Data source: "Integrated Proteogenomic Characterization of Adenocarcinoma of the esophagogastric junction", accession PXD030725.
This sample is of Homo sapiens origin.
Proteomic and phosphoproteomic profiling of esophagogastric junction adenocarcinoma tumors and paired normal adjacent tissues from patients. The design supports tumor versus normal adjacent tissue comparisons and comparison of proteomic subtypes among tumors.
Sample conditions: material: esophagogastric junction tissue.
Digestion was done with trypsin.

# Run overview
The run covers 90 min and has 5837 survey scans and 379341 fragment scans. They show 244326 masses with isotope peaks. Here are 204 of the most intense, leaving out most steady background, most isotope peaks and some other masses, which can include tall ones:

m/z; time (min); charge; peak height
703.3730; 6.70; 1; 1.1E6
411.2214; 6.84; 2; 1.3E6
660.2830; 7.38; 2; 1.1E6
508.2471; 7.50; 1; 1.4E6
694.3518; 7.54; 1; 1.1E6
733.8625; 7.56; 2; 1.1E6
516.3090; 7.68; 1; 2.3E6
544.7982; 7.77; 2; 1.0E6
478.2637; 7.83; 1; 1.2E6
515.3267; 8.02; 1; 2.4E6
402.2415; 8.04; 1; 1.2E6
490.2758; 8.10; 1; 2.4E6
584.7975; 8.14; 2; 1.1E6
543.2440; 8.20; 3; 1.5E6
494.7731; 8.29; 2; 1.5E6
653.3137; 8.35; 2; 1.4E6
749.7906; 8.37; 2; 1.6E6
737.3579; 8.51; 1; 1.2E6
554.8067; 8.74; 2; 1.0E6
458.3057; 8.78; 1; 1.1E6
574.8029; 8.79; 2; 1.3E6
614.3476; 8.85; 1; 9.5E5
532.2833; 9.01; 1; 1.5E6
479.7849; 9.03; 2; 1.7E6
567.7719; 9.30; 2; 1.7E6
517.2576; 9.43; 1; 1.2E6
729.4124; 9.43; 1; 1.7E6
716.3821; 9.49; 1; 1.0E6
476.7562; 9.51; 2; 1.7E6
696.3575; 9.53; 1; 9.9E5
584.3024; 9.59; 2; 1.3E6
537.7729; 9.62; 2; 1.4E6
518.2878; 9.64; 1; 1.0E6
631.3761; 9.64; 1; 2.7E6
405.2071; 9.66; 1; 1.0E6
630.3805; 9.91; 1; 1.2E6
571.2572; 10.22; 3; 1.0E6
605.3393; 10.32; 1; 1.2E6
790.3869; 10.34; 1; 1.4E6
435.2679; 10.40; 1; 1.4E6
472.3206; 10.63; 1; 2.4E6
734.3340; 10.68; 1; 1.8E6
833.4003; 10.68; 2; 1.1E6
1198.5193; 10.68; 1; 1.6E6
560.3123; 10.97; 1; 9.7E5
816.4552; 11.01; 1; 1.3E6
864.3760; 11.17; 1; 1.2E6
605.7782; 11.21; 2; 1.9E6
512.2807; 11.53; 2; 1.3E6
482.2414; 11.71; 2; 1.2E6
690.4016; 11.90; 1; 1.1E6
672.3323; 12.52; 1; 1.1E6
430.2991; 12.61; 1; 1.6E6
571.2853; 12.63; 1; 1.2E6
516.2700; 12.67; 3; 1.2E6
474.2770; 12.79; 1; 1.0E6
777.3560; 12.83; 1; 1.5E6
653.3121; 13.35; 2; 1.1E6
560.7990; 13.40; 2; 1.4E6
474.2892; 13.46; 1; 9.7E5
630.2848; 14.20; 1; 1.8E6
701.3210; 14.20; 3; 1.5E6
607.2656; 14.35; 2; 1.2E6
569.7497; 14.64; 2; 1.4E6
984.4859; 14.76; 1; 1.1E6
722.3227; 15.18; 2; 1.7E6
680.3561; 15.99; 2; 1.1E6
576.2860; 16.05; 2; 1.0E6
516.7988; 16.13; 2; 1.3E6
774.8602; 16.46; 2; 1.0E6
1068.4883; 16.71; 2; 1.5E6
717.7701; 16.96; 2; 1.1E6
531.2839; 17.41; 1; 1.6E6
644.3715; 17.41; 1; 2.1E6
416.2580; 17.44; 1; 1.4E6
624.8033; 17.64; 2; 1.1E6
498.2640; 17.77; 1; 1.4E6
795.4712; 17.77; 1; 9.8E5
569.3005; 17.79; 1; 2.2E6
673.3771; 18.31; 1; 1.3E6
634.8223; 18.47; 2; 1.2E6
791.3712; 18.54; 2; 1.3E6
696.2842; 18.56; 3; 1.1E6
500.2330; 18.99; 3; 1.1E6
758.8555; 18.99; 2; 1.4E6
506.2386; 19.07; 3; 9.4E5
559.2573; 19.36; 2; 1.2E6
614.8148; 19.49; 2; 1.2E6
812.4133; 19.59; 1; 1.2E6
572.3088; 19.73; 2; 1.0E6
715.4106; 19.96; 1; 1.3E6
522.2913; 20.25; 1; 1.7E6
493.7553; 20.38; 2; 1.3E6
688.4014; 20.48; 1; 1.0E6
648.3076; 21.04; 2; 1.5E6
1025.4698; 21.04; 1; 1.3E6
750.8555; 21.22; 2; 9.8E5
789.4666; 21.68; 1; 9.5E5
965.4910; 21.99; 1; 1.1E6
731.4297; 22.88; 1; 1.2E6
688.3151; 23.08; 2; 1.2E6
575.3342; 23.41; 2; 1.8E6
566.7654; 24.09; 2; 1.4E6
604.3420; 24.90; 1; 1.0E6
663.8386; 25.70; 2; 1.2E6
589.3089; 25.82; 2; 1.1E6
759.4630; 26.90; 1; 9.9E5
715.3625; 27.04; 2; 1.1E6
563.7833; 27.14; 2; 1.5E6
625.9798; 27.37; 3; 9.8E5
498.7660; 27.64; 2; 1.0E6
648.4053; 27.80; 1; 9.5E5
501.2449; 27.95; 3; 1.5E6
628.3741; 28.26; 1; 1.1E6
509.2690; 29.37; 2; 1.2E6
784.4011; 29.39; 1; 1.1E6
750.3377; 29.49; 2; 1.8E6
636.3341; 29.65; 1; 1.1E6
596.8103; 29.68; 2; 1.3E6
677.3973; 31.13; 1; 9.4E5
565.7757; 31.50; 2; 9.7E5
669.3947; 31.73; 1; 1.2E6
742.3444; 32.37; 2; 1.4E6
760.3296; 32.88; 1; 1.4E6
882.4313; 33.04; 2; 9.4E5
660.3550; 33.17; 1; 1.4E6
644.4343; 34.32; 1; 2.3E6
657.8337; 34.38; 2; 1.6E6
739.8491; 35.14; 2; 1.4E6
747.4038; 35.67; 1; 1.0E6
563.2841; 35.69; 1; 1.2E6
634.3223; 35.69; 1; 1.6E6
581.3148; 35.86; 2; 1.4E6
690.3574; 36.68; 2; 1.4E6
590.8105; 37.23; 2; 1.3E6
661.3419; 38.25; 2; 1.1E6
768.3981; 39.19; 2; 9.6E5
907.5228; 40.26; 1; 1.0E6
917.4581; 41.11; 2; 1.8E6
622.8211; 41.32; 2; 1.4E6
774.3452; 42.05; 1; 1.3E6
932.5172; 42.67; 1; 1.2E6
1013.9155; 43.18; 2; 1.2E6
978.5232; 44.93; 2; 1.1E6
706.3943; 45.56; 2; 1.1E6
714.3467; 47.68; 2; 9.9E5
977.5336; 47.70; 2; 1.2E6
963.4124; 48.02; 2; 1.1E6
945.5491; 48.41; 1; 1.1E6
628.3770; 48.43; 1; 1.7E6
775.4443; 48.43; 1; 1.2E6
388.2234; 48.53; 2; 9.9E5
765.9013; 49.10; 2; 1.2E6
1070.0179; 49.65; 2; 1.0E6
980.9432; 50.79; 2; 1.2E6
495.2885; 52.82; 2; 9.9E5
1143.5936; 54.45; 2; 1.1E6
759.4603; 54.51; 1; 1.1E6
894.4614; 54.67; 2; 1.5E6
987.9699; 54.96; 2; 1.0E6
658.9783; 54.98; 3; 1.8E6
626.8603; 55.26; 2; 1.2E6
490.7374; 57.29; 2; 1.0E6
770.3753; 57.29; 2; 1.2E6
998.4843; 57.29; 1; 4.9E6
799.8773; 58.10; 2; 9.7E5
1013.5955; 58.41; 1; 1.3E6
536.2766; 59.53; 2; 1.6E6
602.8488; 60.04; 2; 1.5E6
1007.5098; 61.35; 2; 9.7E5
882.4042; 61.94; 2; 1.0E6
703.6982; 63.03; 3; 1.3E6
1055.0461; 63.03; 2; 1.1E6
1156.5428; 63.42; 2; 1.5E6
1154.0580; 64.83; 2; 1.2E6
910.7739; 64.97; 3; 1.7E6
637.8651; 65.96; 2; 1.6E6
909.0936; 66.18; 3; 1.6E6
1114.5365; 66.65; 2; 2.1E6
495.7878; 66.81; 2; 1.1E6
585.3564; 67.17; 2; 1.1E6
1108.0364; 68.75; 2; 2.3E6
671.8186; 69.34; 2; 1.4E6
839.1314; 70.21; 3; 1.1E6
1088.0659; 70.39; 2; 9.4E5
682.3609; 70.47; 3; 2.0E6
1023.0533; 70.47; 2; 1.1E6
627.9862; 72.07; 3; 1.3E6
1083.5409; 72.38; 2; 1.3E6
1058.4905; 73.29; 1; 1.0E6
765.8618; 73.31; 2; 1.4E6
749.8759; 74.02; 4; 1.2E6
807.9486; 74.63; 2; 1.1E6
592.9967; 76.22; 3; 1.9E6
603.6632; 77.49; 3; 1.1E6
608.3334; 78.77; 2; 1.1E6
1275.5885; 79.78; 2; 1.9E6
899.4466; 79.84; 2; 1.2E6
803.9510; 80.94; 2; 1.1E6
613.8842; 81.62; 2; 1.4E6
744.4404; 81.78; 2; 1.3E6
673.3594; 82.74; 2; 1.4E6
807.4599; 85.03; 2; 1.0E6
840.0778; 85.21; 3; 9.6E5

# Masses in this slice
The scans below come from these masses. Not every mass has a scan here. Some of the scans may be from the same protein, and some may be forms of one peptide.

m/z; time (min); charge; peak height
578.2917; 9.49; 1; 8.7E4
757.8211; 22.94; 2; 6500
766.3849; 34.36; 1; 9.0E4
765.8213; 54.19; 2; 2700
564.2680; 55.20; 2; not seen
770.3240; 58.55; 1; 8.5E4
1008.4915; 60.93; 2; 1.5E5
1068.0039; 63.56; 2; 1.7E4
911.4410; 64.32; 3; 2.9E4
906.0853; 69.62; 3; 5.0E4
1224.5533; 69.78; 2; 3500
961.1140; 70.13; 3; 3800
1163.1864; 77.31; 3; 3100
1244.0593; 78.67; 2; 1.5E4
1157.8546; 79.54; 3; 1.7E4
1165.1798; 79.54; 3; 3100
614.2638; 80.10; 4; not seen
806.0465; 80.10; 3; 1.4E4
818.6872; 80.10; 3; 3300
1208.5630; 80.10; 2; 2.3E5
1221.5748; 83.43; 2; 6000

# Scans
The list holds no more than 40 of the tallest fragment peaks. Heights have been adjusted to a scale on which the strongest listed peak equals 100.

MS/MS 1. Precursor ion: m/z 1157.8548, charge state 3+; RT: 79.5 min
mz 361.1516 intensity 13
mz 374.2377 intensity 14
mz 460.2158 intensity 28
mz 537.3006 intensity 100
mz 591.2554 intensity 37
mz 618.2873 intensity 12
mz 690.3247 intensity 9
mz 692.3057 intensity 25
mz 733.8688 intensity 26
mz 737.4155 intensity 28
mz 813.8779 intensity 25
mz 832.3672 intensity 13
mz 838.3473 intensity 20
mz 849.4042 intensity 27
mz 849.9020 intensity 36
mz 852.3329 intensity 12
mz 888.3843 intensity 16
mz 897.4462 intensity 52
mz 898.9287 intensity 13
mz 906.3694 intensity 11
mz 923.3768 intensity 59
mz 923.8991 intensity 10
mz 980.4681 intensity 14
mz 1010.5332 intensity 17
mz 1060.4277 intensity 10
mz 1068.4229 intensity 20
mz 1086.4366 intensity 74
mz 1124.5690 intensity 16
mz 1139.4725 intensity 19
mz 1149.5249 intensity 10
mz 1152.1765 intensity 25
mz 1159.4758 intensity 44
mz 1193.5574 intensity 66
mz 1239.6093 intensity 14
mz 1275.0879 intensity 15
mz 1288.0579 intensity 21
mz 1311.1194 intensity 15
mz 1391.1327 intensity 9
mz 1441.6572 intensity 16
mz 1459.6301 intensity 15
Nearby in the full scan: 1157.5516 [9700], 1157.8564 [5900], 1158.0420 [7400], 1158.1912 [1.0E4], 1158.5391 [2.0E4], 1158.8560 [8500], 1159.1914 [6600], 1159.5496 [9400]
Putative IDs:
1. SSWVMTC[Carbamidomethyl]AYAPSGNYVAC[Carbamidomethyl]GGLDNIC[Carbamidomethyl]SIYNLK (almost certain)
Source protein: Guanine nucleotide-binding protein G(I)/G(S)/G(T) subunit beta-1 (GNB1, P62873) (or a close relative)
Matched peaks: 361.1516 [b3]; 374.2377 [y3]; 460.2158 [b4]; 537.3006 [y4]; 591.2554 [b5]; 618.2873 [int PSGNYV]; 692.3057 [b6]; 733.8688 [y13^2+]; 737.4155 [y6]; 813.8779 [y14^2+]; 849.4042 [y15^2+]; 849.9020 [y15^2+ 13C]; 852.3329 [b7]; 897.4462 [y7]; 898.9287 [y16^2+]; 923.3768 [b8]; 980.4681 [y17^2+]; 1010.5332 [y8]; 1068.4229 [b9-H2O]; 1086.4366 [b9]; 1124.5690 [y9]; 1139.4725 [b10-H2O]; 1149.5249 [y21-NH3^2+]; 1152.1765 [parent-NH3^3+]; 1193.5574 [y22^2+]; 1239.6093 [y10]; 1275.0879 [y23^2+]

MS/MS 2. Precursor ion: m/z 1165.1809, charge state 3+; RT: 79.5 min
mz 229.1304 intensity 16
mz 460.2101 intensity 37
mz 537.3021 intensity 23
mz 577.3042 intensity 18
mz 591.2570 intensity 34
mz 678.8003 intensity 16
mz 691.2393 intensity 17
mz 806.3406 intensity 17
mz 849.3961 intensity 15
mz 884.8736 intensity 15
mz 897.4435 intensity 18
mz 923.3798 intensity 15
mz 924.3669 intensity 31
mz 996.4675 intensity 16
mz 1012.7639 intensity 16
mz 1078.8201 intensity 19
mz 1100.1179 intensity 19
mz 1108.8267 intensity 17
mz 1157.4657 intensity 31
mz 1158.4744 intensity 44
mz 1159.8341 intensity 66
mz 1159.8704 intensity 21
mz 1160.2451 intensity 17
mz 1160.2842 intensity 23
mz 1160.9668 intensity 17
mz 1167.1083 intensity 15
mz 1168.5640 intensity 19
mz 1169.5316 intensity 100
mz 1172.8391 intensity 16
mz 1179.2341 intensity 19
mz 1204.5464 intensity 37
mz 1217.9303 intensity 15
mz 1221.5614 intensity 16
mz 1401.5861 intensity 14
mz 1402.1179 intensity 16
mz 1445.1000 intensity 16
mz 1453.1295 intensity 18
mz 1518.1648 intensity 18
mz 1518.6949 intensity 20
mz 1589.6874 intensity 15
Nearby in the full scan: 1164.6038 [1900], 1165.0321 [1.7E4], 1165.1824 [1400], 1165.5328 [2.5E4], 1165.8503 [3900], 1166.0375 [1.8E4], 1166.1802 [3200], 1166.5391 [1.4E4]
Putative IDs:
1. SSWVMTC[Carbamidomethyl]AYAPSGNYVAC[Carbamidomethyl]GGLDNIC[Carbamidomethyl]SIYNLK, carrying a sodium ion in place of a proton (+21.982 Da) at an undetermined site (about even)
Source protein: Guanine nucleotide-binding protein G(I)/G(S)/G(T) subunit beta-1 (GNB1, P62873) (or a close relative), if the peptide is right
Matched peaks: 460.2101 [b4]; 537.3021 [y4]; 591.2570 [b5]; 897.4435 [y7]; 923.3798 [b8]; 1157.4657 [b10]; 1158.4744 [b10 13C]; 1204.5464 [y22^2+]; 1401.5861 [y25^2+]

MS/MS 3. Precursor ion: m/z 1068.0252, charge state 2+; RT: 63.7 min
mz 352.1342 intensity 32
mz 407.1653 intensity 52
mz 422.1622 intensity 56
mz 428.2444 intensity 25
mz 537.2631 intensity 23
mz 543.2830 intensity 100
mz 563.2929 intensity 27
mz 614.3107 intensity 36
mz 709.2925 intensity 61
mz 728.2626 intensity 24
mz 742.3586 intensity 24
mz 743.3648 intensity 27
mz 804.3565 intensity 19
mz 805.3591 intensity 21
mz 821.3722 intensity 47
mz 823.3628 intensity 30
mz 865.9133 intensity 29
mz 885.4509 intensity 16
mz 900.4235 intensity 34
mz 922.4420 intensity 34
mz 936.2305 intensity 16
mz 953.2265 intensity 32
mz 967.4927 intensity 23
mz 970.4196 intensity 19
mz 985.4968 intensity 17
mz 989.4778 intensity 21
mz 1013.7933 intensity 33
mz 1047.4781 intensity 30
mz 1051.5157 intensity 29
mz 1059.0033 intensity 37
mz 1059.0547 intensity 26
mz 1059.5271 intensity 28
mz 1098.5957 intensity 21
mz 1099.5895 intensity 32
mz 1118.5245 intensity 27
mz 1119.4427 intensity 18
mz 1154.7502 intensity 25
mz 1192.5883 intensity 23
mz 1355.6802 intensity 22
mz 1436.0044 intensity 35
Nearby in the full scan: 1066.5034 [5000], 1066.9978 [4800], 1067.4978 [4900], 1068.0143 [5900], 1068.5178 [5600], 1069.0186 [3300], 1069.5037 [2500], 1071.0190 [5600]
Putative IDs: no peptide assigned

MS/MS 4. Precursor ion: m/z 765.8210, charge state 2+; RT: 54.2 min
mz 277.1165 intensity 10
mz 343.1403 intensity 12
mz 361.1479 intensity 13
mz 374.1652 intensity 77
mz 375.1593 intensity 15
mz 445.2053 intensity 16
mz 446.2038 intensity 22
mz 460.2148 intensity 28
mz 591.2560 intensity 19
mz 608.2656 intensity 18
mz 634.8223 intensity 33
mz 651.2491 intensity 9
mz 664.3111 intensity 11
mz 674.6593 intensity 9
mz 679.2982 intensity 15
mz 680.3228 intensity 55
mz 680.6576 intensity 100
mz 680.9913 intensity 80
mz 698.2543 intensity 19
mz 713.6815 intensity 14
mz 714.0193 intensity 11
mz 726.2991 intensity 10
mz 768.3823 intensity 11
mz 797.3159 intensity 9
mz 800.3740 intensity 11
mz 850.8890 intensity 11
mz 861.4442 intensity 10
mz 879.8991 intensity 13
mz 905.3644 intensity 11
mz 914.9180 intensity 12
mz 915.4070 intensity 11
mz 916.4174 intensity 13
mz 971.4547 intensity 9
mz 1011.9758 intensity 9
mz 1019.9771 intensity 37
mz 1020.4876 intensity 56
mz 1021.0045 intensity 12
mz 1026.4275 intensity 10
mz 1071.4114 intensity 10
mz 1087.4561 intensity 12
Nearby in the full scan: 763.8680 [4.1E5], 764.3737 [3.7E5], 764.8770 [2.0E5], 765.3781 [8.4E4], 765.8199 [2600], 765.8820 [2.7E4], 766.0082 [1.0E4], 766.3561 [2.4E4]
Compared with scan 1, the neutral mass is about 1940.92 Da lighter. Shared peaks include scan 1's b3, b4 and b5.
Putative IDs:
1. SSWVMTC[Carbamidomethyl]AYAPSGN (almost certain)
Source protein: Guanine nucleotide-binding protein G(I)/G(S)/G(T) subunit beta-1 (GNB1, P62873) (or a close relative)
Matched peaks: 277.1165 [y3]; 343.1403 [b3-H2O]; 361.1479 [b3]; 374.1652 [y4]; 445.2053 [y5]; 460.2148 [b4]; 591.2560 [b5]; 608.2656 [y6]; 679.2982 [y7]; 905.3644 [b8-H2O]; 1071.4114 [y10]

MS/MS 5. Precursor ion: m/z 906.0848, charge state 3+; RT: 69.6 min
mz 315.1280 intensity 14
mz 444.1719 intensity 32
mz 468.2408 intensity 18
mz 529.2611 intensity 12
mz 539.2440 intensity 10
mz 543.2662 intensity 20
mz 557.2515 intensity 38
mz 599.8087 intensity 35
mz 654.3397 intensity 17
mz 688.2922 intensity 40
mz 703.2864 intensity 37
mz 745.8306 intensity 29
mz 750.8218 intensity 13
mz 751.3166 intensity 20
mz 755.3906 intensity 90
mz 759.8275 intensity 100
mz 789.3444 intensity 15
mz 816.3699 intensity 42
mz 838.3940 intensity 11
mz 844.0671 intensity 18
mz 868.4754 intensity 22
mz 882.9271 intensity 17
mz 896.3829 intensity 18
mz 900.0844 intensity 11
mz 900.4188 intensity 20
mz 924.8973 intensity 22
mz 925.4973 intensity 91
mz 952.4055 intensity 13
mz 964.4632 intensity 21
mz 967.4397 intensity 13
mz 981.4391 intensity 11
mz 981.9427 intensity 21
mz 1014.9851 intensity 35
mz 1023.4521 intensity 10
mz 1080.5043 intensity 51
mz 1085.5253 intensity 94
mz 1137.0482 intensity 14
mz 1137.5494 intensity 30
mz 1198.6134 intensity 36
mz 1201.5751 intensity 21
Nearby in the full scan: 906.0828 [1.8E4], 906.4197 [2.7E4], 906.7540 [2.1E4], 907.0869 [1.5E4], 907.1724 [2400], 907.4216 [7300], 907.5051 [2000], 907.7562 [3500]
Putative IDs:
1. ADQELMTYSHDNIIC[Carbamidomethyl]GITSVSFSK (almost certain)
Source protein: Guanine nucleotide-binding protein G(I)/G(S)/G(T) subunit beta-1 (GNB1, P62873)
Matched peaks: 315.1280 [b3]; 444.1719 [b4]; 468.2408 [y4]; 529.2611 [a5]; 539.2440 [b5-H2O]; 543.2662 [y10^2+]; 557.2515 [b5]; 599.8087 [y11^2+]; 654.3397 [y6]; 688.2922 [b6]; 703.2864 [b12^2+]; 750.8218 [b13-H2O^2+]; 751.3166 [b13-NH3^2+]; 755.3906 [y7]; 759.8275 [b13^2+]; 789.3444 [b7]; 816.3699 [b14^2+]; 844.0671 [y22^3+]; 868.4754 [y8]; 882.9271 [y16^2+]; 896.3829 [b15^2+]; 900.0844 [parent-H2O^3+]; 900.4188 [parent-NH3^3+]; 924.8973 [b16^2+]; 925.4973 [y9]; 952.4055 [b8]; 964.4632 [y17^2+]; 981.4391 [b17^2+]; 981.9427 [b17^2+ 13C]; 1014.9851 [y18^2+]; 1023.4521 [b18-NH3^2+]; 1080.5043 [y19^2+]; 1085.5253 [y10]; 1137.0482 [y20^2+]; 1137.5494 [y20^2+ 13C]; 1198.6134 [y11]; 1201.5751 [y21^2+]

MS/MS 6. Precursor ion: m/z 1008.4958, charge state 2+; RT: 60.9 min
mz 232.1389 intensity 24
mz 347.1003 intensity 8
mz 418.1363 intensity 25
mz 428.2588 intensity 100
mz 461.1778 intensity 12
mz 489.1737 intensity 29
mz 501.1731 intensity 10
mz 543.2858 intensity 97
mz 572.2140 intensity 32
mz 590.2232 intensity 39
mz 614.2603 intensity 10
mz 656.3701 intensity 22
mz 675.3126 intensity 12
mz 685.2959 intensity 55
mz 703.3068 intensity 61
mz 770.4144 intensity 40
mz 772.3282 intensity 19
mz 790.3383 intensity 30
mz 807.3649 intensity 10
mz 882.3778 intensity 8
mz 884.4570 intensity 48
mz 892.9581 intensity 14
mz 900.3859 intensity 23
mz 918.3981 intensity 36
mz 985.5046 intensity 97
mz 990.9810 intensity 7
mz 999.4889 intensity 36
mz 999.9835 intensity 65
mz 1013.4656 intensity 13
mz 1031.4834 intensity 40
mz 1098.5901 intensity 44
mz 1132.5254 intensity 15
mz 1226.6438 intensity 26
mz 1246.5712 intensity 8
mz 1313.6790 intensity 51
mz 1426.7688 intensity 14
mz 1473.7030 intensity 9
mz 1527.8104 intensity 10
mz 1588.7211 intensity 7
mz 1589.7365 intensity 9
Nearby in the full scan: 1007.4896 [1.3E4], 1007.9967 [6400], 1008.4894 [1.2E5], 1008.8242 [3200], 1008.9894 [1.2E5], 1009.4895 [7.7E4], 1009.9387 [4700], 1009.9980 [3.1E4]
Putative IDs:
1. AC[Carbamidomethyl]ADATLSQITNNIDPVGR (almost certain)
Source protein: Guanine nucleotide-binding protein G(I)/G(S)/G(T) subunit beta-1 (GNB1, P62873)
Matched peaks: 232.1389 [y2]; 347.1003 [int C[Carbamidomethyl]AD]; 418.1363 [b4]; 428.2588 [y4]; 461.1778 [a5]; 489.1737 [b5]; 543.2858 [y5]; 572.2140 [b6-H2O]; 590.2232 [b6]; 656.3701 [y6]; 675.3126 [a7]; 685.2959 [b7-H2O]; 703.3068 [b7]; 770.4144 [y7]; 772.3282 [b8-H2O]; 790.3383 [b8]; 884.4570 [y8]; 892.9581 [y17^2+]; 900.3859 [b9-H2O]; 918.3981 [b9]; 985.5046 [y9]; 999.4889 [parent-H2O^2+]; 999.9835 [parent-NH3^2+]; 1013.4656 [b10-H2O]; 1031.4834 [b10]; 1098.5901 [y10]; 1132.5254 [b11]; 1226.6438 [y11]; 1246.5712 [b12]; 1313.6790 [y12]; 1426.7688 [y13]; 1473.7030 [b14]; 1527.8104 [y14]; 1588.7211 [b15]; 1589.7365 [b15 13C]

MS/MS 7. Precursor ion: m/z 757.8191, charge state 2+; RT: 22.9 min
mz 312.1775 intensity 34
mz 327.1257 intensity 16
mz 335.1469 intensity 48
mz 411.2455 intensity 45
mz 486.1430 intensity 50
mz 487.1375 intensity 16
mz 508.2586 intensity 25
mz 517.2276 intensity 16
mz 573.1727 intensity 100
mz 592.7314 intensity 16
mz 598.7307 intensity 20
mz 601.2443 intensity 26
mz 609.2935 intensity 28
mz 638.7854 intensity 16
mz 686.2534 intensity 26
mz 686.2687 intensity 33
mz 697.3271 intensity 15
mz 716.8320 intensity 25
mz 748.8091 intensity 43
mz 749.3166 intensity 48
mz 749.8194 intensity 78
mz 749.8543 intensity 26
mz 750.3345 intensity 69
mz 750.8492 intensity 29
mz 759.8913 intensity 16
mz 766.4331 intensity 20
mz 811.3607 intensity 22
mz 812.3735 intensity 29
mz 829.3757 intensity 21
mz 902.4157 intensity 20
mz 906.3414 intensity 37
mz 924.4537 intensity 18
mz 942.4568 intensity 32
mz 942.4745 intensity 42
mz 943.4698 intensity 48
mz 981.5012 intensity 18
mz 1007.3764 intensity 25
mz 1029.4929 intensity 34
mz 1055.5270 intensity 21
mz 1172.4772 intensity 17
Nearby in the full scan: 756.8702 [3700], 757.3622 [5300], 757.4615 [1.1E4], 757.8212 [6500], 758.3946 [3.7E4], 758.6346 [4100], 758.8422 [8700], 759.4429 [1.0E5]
Putative IDs:
1. ELAGHTGYLSC[Trioxidation]C[Carbamidomethyl]R (highly likely)
Source protein: Guanine nucleotide-binding protein G(I)/G(S)/G(T) subunit beta-1 (GNB1, P62873)
Matched peaks: 335.1469 [y2]; 486.1430 [y3]; 508.2586 [b5]; 573.1727 [y4]; 592.7314 [y10-NH3^2+]; 601.2443 [y10^2+]; 609.2935 [b6]; 686.2534 [y5]; 748.8091 [parent-H2O^2+]; 749.3166 [parent-NH3^2+]; 749.8194 [parent-NH3^2+ 13C]; 811.3607 [b8-H2O]; 829.3757 [b8]; 906.3414 [y7]; 924.4537 [b9-H2O]; 942.4745 [b9]; 943.4698 [b9 13C]; 1007.3764 [y8]; 1029.4929 [b10]

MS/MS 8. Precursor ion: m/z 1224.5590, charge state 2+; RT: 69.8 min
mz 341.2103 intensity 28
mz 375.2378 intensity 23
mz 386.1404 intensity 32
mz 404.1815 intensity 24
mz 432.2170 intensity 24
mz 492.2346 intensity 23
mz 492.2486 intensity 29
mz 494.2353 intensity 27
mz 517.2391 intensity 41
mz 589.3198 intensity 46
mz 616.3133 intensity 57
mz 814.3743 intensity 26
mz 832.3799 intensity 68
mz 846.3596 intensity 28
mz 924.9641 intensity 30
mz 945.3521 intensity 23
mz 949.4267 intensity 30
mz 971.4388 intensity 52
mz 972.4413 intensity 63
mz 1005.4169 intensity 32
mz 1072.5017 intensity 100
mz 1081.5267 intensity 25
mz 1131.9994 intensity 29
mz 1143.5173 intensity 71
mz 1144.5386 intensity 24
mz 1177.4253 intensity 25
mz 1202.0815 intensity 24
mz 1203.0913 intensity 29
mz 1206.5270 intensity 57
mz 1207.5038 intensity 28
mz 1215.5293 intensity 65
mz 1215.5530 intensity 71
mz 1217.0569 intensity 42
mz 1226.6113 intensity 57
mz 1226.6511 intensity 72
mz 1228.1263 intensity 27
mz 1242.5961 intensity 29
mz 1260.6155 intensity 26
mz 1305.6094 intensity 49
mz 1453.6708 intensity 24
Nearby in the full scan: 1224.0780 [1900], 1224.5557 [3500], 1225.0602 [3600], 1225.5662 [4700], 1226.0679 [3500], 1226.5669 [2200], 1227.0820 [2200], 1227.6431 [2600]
Putative IDs: unknown

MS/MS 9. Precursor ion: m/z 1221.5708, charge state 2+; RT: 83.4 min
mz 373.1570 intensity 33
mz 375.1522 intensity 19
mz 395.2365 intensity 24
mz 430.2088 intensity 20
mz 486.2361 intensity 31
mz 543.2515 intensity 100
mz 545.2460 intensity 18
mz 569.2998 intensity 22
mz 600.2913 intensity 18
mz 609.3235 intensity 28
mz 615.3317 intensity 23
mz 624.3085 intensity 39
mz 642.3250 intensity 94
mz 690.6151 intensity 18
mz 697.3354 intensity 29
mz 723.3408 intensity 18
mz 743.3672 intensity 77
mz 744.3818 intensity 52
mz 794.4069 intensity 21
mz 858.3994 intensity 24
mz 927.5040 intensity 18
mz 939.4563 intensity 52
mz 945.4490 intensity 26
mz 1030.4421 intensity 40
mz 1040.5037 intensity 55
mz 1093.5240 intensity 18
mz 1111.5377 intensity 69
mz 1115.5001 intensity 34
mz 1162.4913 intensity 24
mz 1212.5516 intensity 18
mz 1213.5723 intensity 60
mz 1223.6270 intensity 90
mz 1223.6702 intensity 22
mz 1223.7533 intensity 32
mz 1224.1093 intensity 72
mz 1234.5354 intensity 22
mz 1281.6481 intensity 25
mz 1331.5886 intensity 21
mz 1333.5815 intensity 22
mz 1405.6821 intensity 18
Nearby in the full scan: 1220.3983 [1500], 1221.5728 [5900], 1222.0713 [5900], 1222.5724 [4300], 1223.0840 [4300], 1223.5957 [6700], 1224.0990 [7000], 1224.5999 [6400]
Putative IDs:
1. [Delta:H(2)C(2)]-VSC[Carbamidomethyl]LGVTDDGMAVATGSWDSFLK (highly likely)
Source protein: Guanine nucleotide-binding protein G(I)/G(S)/G(T) subunit beta-1 (GNB1, P62873) (or a close relative)
Matched peaks: 373.1570 [b3]; 430.2088 [int C[Carbamidomethyl]LGV]; 486.2361 [b4]; 543.2515 [b5]; 609.3235 [y5]; 624.3085 [b6-H2O]; 642.3250 [b6]; 743.3672 [b7]; 858.3994 [b8]; 939.4563 [y8]; 1030.4421 [b10]; 1040.5037 [y9]; 1093.5240 [y10-H2O]; 1111.5377 [y10]; 1115.5001 [y21^2+]; 1212.5516 [parent-H2O^2+]; 1281.6481 [y12]; 1331.5886 [b13]

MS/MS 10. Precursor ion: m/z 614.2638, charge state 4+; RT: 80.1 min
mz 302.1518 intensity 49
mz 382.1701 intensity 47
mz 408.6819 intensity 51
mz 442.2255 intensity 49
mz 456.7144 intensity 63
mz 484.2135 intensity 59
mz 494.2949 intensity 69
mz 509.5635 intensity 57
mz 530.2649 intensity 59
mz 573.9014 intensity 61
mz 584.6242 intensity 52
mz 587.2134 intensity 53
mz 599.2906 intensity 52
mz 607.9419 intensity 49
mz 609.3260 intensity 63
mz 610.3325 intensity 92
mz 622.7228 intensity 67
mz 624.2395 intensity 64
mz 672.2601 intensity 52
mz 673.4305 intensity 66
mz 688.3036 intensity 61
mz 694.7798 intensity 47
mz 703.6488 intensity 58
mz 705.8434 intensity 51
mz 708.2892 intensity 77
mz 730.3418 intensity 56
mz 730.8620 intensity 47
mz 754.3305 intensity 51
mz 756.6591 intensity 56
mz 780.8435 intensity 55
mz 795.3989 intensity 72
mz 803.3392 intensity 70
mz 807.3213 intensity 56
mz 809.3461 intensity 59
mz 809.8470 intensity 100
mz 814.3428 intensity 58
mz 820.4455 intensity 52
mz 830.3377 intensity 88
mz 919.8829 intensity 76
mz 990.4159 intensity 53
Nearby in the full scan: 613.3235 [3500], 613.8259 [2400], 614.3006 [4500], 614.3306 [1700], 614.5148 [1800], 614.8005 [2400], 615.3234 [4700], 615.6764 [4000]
Putative IDs:
1. VSC[Carbamidomethyl]LGVTDDGMAVATGSWDSFLK plus a calcium ion in place of two protons (+37.947 Da), site not determined (about even)
Source protein: Guanine nucleotide-binding protein G(I)/G(S)/G(T) subunit beta-1 (GNB1, P62873) (or a close relative), if the peptide is right
Matched peaks: 494.2949 [y4]; 609.3260 [y5]; 795.3989 [y6]; 803.3392 [y15-NH3^2+]; 919.8829 [y17^2+]

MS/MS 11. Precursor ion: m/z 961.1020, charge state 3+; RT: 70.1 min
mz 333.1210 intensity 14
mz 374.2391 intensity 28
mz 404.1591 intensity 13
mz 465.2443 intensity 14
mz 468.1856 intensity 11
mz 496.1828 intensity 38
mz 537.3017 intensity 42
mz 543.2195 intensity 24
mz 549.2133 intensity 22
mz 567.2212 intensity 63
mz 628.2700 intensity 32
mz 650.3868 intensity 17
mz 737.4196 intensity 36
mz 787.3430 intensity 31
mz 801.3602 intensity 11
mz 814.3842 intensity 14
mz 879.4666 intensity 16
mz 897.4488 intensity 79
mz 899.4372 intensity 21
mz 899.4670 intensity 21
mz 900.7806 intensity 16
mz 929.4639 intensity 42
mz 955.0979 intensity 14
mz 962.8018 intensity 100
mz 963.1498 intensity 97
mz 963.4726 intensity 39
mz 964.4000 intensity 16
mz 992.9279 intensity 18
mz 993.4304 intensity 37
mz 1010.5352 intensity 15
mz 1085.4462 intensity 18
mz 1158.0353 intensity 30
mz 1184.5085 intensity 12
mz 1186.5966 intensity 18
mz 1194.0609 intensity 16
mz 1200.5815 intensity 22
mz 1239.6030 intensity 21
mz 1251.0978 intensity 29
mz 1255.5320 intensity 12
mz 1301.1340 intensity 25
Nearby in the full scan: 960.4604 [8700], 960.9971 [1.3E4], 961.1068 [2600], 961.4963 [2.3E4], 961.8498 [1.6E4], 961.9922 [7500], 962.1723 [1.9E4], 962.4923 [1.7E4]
Compared with scan 1, this peptide measures about 590.26 Da lighter. Recurring here: that scan's y3, y4, y6, y7, y8 and y10. Moved by the same mass: that scan's b8 to 333.1210 (b3 here), b9 to 496.1828 (b4 here).
Putative IDs:
1. TC[Carbamidomethyl]AYAPSGNYVAC[Carbamidomethyl]GGLDNIC[Carbamidomethyl]SIYNLK (almost certain)
Source protein: Guanine nucleotide-binding protein G(I)/G(S)/G(T) subunit beta-1 (GNB1, P62873) (or a close relative)
Matched peaks: 333.1210 [b3]; 374.2391 [y3]; 496.1828 [b4]; 537.3017 [y4]; 549.2133 [b5-H2O]; 567.2212 [b5]; 650.3868 [y5]; 737.4196 [y6]; 897.4488 [y7]; 955.0979 [parent-H2O^3+]; 1010.5352 [y8]; 1085.4462 [b10]; 1158.0353 [y21^2+]; 1184.5085 [b11]; 1239.6030 [y10]; 1255.5320 [b12]

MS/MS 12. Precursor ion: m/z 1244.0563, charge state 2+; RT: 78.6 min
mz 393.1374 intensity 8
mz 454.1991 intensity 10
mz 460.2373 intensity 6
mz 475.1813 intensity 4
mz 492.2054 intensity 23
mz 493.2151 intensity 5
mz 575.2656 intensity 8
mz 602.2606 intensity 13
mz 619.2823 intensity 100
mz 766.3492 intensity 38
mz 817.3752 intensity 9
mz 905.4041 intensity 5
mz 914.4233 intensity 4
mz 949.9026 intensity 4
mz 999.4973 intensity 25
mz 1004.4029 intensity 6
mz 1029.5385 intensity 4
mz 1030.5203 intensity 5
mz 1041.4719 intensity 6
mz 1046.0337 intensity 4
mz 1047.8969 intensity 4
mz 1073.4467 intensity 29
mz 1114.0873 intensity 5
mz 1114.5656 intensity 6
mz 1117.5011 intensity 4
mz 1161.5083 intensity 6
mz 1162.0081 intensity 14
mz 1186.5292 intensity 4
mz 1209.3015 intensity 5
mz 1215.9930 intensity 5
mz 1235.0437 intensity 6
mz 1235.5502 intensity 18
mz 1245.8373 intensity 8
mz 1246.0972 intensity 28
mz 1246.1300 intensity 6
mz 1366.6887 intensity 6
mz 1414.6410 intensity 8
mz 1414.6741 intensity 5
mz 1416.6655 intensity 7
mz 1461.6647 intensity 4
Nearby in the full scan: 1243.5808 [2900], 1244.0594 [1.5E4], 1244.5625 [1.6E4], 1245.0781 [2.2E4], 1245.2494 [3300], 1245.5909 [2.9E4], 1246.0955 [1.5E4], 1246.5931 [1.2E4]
Putative IDs:
1. QTFTGHESDINAIC[Carbamidomethyl]FFPNGNAF (about even)
Source protein: Guanine nucleotide-binding protein G(I)/G(S)/G(T) subunit beta-1 (GNB1, P62873), if the peptide is right
Matched peaks: 602.2606 [y6-NH3]; 619.2823 [y6]; 766.3492 [y7]; 1073.4467 [y9]; 1161.5083 [b21^2+]; 1162.0081 [b21^2+ 13C]; 1186.5292 [y10]; 1235.0437 [parent-H2O^2+]; 1235.5502 [parent-NH3^2+]

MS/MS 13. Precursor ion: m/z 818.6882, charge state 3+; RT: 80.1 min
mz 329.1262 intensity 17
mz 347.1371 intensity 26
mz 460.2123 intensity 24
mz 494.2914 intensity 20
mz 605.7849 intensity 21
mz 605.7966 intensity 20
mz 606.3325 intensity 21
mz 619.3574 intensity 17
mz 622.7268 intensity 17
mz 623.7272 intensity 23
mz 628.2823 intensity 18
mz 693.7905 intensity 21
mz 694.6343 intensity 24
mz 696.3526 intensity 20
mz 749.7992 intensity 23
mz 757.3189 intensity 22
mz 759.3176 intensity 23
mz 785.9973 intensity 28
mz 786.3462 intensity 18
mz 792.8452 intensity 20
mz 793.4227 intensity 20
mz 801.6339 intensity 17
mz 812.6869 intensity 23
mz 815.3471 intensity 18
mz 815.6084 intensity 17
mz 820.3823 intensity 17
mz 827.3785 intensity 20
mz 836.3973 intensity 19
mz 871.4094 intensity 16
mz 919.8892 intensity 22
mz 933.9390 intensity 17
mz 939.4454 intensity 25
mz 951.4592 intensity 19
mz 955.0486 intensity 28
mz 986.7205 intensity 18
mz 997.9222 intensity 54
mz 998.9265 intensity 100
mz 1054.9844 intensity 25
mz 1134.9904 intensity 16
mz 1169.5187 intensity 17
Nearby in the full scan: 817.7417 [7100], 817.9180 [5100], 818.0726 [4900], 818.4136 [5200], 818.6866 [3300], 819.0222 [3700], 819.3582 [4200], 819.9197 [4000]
Putative IDs:
1. VSC[Carbamidomethyl]LGVTDDGMAVATGSWDSFLK + a calcium ion in place of two protons (+37.947 Da) (site open) (about even)
Source protein: Guanine nucleotide-binding protein G(I)/G(S)/G(T) subunit beta-1 (GNB1, P62873) (or a close relative), if the peptide is right
Matched peaks: 329.1262 [b3-H2O]; 347.1371 [b3]; 460.2123 [b4]; 494.2914 [y4]; 605.7966 [y11^2+]; 812.6869 [parent-H2O^3+]; 919.8892 [y17^2+]; 939.4454 [y8]; 997.9222 [y19^2+]

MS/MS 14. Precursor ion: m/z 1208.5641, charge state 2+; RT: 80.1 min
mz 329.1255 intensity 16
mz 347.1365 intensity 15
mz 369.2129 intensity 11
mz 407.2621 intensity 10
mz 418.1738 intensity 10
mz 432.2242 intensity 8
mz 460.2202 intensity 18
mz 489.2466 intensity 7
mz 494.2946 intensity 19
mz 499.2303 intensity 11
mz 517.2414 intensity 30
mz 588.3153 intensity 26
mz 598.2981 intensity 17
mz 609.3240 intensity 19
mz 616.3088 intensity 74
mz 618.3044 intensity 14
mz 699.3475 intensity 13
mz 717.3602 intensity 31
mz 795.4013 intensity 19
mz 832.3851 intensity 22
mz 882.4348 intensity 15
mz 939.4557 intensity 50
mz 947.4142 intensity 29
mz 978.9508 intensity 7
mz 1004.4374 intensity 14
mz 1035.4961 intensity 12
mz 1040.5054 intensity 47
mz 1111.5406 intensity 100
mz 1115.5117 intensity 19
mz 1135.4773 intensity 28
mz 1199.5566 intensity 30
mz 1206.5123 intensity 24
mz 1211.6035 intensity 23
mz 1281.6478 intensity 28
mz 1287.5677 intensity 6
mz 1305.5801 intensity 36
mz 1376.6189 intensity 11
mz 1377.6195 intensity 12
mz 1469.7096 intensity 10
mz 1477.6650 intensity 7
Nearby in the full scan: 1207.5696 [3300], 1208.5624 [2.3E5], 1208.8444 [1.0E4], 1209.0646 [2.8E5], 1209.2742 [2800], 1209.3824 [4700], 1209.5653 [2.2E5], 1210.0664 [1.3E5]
Against scan 9, this peptide measures about 26.01 Da lighter. Recurring here: that scan's y5, y8, y9, y10, y12 and y21^2+. Shifted by that mass: scan 9's b3 to 347.1365, b4 to 460.2202, b5 to 517.2414, b6 to 616.3088, b7 to 717.3602.
Putative IDs:
1. VSC[Carbamidomethyl]LGVTDDGMAVATGSWDSFLK (almost certain)
Source protein: Guanine nucleotide-binding protein G(I)/G(S)/G(T) subunit beta-1 (GNB1, P62873) (or a close relative)
Matched peaks: 329.1255 [b3-H2O]; 347.1365 [b3]; 407.2621 [y3]; 418.1738 [int SC[Carbamidomethyl]LG]; 432.2242 [a4]; 460.2202 [b4]; 489.2466 [a5]; 494.2946 [y4]; 499.2303 [b5-H2O]; 517.2414 [b5]; 588.3153 [a6]; 598.2981 [b6-H2O]; 609.3240 [y5]; 616.3088 [b6]; 699.3475 [b7-H2O]; 717.3602 [b7]; 795.4013 [y6]; 832.3851 [b8]; 882.4348 [y7]; 939.4557 [y8]; 947.4142 [b9]; 978.9508 [y19^2+]; 1004.4374 [b10]; 1035.4961 [y20^2+]; 1040.5054 [y9]; 1111.5406 [y10]; 1115.5117 [y21^2+]; 1135.4773 [b11]; 1199.5566 [parent-H2O^2+]; 1206.5123 [b12]; 1281.6478 [y12]; 1287.5677 [b13-H2O]; 1305.5801 [b13]; 1376.6189 [b14]; 1377.6195 [b14 13C]; 1469.7096 [y14]; 1477.6650 [b15]

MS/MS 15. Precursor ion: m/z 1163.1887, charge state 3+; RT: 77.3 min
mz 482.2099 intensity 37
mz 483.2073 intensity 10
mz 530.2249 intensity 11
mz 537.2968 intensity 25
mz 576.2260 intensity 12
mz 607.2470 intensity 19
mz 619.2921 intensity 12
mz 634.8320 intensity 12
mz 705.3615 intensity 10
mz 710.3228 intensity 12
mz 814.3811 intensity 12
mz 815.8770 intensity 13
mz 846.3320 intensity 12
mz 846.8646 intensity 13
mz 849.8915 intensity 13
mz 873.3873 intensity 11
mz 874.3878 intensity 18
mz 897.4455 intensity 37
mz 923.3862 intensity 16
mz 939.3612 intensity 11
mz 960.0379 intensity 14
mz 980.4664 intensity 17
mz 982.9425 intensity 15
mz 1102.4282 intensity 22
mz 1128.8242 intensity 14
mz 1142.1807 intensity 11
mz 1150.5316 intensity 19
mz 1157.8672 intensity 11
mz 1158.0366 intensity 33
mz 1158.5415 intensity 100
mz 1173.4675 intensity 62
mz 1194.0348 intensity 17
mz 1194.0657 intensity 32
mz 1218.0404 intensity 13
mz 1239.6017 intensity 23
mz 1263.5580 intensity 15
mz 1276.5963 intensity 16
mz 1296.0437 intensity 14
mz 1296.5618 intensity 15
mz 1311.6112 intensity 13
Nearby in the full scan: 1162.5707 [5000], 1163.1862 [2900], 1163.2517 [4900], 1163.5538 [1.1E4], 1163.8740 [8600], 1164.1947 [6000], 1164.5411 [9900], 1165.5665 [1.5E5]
Relative to scan 1, the neutral mass is about 16.00 Da heavier. Recurring here: scan 1's y4, y7, y10 and y17^2+. Moved by the same mass: that scan's b5 to 607.2470, b8 to 939.3612, b9 to 1102.4282.
Putative IDs:
1. SSWVM[Oxidation]TC[Carbamidomethyl]AYAPSGNYVAC[Carbamidomethyl]GGLDNIC[Carbamidomethyl]SIYNLK (highly likely)
Source protein: Guanine nucleotide-binding protein G(I)/G(S)/G(T) subunit beta-1 (GNB1, P62873) (or a close relative)
Matched peaks: 537.2968 [y4]; 607.2470 [b5]; 705.3615 [y12^2+]; 897.4455 [y7]; 939.3612 [b8]; 980.4664 [y17^2+]; 1102.4282 [b9]; 1158.0366 [y21^2+]; 1173.4675 [b10]; 1239.6017 [y10]

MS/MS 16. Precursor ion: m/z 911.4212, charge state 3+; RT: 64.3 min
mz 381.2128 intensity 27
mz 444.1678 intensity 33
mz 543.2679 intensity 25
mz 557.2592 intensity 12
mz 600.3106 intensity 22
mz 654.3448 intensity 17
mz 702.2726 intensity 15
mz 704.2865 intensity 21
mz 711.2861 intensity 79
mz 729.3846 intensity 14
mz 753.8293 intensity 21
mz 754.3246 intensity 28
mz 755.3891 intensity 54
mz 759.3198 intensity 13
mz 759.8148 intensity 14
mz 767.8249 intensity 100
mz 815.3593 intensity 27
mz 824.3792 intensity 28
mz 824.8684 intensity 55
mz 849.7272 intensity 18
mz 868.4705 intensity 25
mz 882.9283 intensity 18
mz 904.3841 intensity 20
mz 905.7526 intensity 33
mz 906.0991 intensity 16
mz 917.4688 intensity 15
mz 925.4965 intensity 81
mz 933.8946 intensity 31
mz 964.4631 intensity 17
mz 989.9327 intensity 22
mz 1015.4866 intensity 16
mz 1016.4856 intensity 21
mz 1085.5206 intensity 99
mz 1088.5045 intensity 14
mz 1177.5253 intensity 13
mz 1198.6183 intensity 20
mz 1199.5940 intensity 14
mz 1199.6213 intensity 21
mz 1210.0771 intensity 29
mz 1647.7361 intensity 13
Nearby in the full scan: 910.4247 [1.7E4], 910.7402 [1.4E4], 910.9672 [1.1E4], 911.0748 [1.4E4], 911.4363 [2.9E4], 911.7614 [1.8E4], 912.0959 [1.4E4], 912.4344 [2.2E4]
Against scan 5, the neutral mass is about 16.01 Da heavier. Shared peaks include scan 5's y7, y8, y9, y10, y10^2+, y11, y16^2+ and y17^2+. Shifted by that mass, divided by the ion's charge: scan 5's b6 to 704.2865, b12^2+ to 711.2861, b13^2+ to 767.8249, b14^2+ to 824.3792, b15^2+ to 904.3841.
Putative IDs:
1. ADQELM[Oxidation]TYSHDNIIC[Carbamidomethyl]GITSVSFSK (almost certain)
Source protein: Guanine nucleotide-binding protein G(I)/G(S)/G(T) subunit beta-1 (GNB1, P62873)
Matched peaks: 381.2128 [y3]; 444.1678 [b4]; 543.2679 [y10^2+]; 557.2592 [b5]; 654.3448 [y6]; 702.2726 [b12-H2O^2+]; 704.2865 [b6]; 711.2861 [b12^2+]; 755.3891 [y7]; 759.3198 [b13-NH3^2+]; 759.8148 [b13-NH3^2+ 13C]; 767.8249 [b13^2+]; 815.3593 [b14-H2O^2+]; 824.3792 [b14^2+]; 868.4705 [y8]; 882.9283 [y16^2+]; 904.3841 [b15^2+]; 905.7526 [parent-NH3^3+]; 925.4965 [y9]; 964.4631 [y17^2+]; 1085.5206 [y10]; 1088.5045 [y19^2+]; 1198.6183 [y11]; 1199.6213 [y11 13C]; 1647.7361 [b14]

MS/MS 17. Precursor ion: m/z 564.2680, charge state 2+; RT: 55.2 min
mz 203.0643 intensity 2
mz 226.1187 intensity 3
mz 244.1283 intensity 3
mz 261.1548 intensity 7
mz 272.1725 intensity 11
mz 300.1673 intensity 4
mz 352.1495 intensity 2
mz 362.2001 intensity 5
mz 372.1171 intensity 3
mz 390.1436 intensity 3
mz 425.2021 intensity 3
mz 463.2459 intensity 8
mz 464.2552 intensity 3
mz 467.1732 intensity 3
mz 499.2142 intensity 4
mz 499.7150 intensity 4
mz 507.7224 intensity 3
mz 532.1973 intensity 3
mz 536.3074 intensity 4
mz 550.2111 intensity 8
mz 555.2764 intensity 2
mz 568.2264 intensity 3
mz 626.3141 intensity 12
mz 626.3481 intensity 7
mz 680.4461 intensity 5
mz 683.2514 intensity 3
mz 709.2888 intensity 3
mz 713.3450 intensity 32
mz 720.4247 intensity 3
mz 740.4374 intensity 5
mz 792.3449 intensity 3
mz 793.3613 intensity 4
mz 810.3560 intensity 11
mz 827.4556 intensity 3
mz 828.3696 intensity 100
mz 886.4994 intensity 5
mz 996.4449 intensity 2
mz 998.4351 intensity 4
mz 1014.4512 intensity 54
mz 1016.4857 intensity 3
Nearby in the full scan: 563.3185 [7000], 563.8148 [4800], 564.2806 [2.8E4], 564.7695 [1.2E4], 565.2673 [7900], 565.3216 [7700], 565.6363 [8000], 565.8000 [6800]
Putative IDs:
1. IWDSYTTNK (almost certain)
Source protein: Guanine nucleotide-binding protein G(I)/G(S)/G(T) subunit beta-1 (GNB1, P62873) (or a close relative)
Matched peaks: 203.0643 [int DS]; 244.1283 [y2-NH3]; 261.1548 [y2]; 272.1725 [a2]; 300.1673 [b2]; 352.1495 [int SYT]; 362.2001 [y3]; 463.2459 [y4]; 467.1732 [int DSYT]; 499.2142 [y8-NH3^2+]; 499.7150 [y8-NH3^2+ 13C]; 507.7224 [y8^2+]; 555.2764 [parent-H2O^2+]; 626.3141 [y5]; 713.3450 [y6]; 810.3560 [y7-H2O]; 828.3696 [y7]; 996.4449 [y8-H2O]; 1014.4512 [y8]

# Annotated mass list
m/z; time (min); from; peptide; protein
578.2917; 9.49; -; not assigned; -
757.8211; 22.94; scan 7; ELAGHTGYLSC[Trioxidation]C[Carbamidomethyl]R; GNB1
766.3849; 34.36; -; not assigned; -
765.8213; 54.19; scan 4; SSWVMTC[Carbamidomethyl]AYAPSGN; GNB1 (or a close relative)
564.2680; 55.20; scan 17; IWDSYTTNK; GNB1 (or a close relative)
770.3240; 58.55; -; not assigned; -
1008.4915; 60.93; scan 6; AC[Carbamidomethyl]ADATLSQITNNIDPVGR; GNB1
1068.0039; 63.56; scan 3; not assigned; -
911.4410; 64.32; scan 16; ADQELM[Oxidation]TYSHDNIIC[Carbamidomethyl]GITSVSFSK; GNB1
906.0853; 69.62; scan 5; ADQELMTYSHDNIIC[Carbamidomethyl]GITSVSFSK; GNB1
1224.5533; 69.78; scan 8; not assigned; -
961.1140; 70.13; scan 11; TC[Carbamidomethyl]AYAPSGNYVAC[Carbamidomethyl]GGLDNIC[Carbamidomethyl]SIYNLK; GNB1 (or a close relative)
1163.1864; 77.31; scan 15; SSWVM[Oxidation]TC[Carbamidomethyl]AYAPSGNYVAC[Carbamidomethyl]GGLDNIC[Carbamidomethyl]SIYNLK; GNB1 (or a close relative)
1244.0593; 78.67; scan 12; QTFTGHESDINAIC[Carbamidomethyl]FFPNGNAF (uncertain); GNB1, if the peptide is right
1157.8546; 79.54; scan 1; SSWVMTC[Carbamidomethyl]AYAPSGNYVAC[Carbamidomethyl]GGLDNIC[Carbamidomethyl]SIYNLK; GNB1 (or a close relative)
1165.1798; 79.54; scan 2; SSWVMTC[Carbamidomethyl]AYAPSGNYVAC[Carbamidomethyl]GGLDNIC[Carbamidomethyl]SIYNLK and a sodium ion in place of a proton (+21.982 Da), position not fixed by the fragments (only a guess); GNB1 (or a close relative), if the peptide is right
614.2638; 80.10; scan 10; VSC[Carbamidomethyl]LGVTDDGMAVATGSWDSFLK with a calcium ion in place of two protons (+37.947 Da) (unlocalised) (only a guess); GNB1 (or a close relative), if the peptide is right
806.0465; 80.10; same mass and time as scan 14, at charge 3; VSC[Carbamidomethyl]LGVTDDGMAVATGSWDSFLK; GNB1 (or a close relative)
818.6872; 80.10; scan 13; VSC[Carbamidomethyl]LGVTDDGMAVATGSWDSFLK plus a calcium ion in place of two protons (+37.947 Da), site not determined (only a guess); GNB1 (or a close relative), if the peptide is right
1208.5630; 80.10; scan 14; VSC[Carbamidomethyl]LGVTDDGMAVATGSWDSFLK; GNB1 (or a close relative)
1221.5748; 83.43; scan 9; [Delta:H(2)C(2)]-VSC[Carbamidomethyl]LGVTDDGMAVATGSWDSFLK; GNB1 (or a close relative)

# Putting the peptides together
- Scans 1, 4, 5, 6, 7, 9, 11, 14, 15, 16 and 17: 8 peptides of Guanine nucleotide-binding protein G(I)/G(S)/G(T) subunit beta-1 (GNB1, P62873). These scans cover residues 24-42, 81-89, 97-127, 138-150, 257-280 and 315-337 of its 340 residues. 5 of the peptides could also come from a close relative. Scans 2, 10, 12 and 13 may belong here too.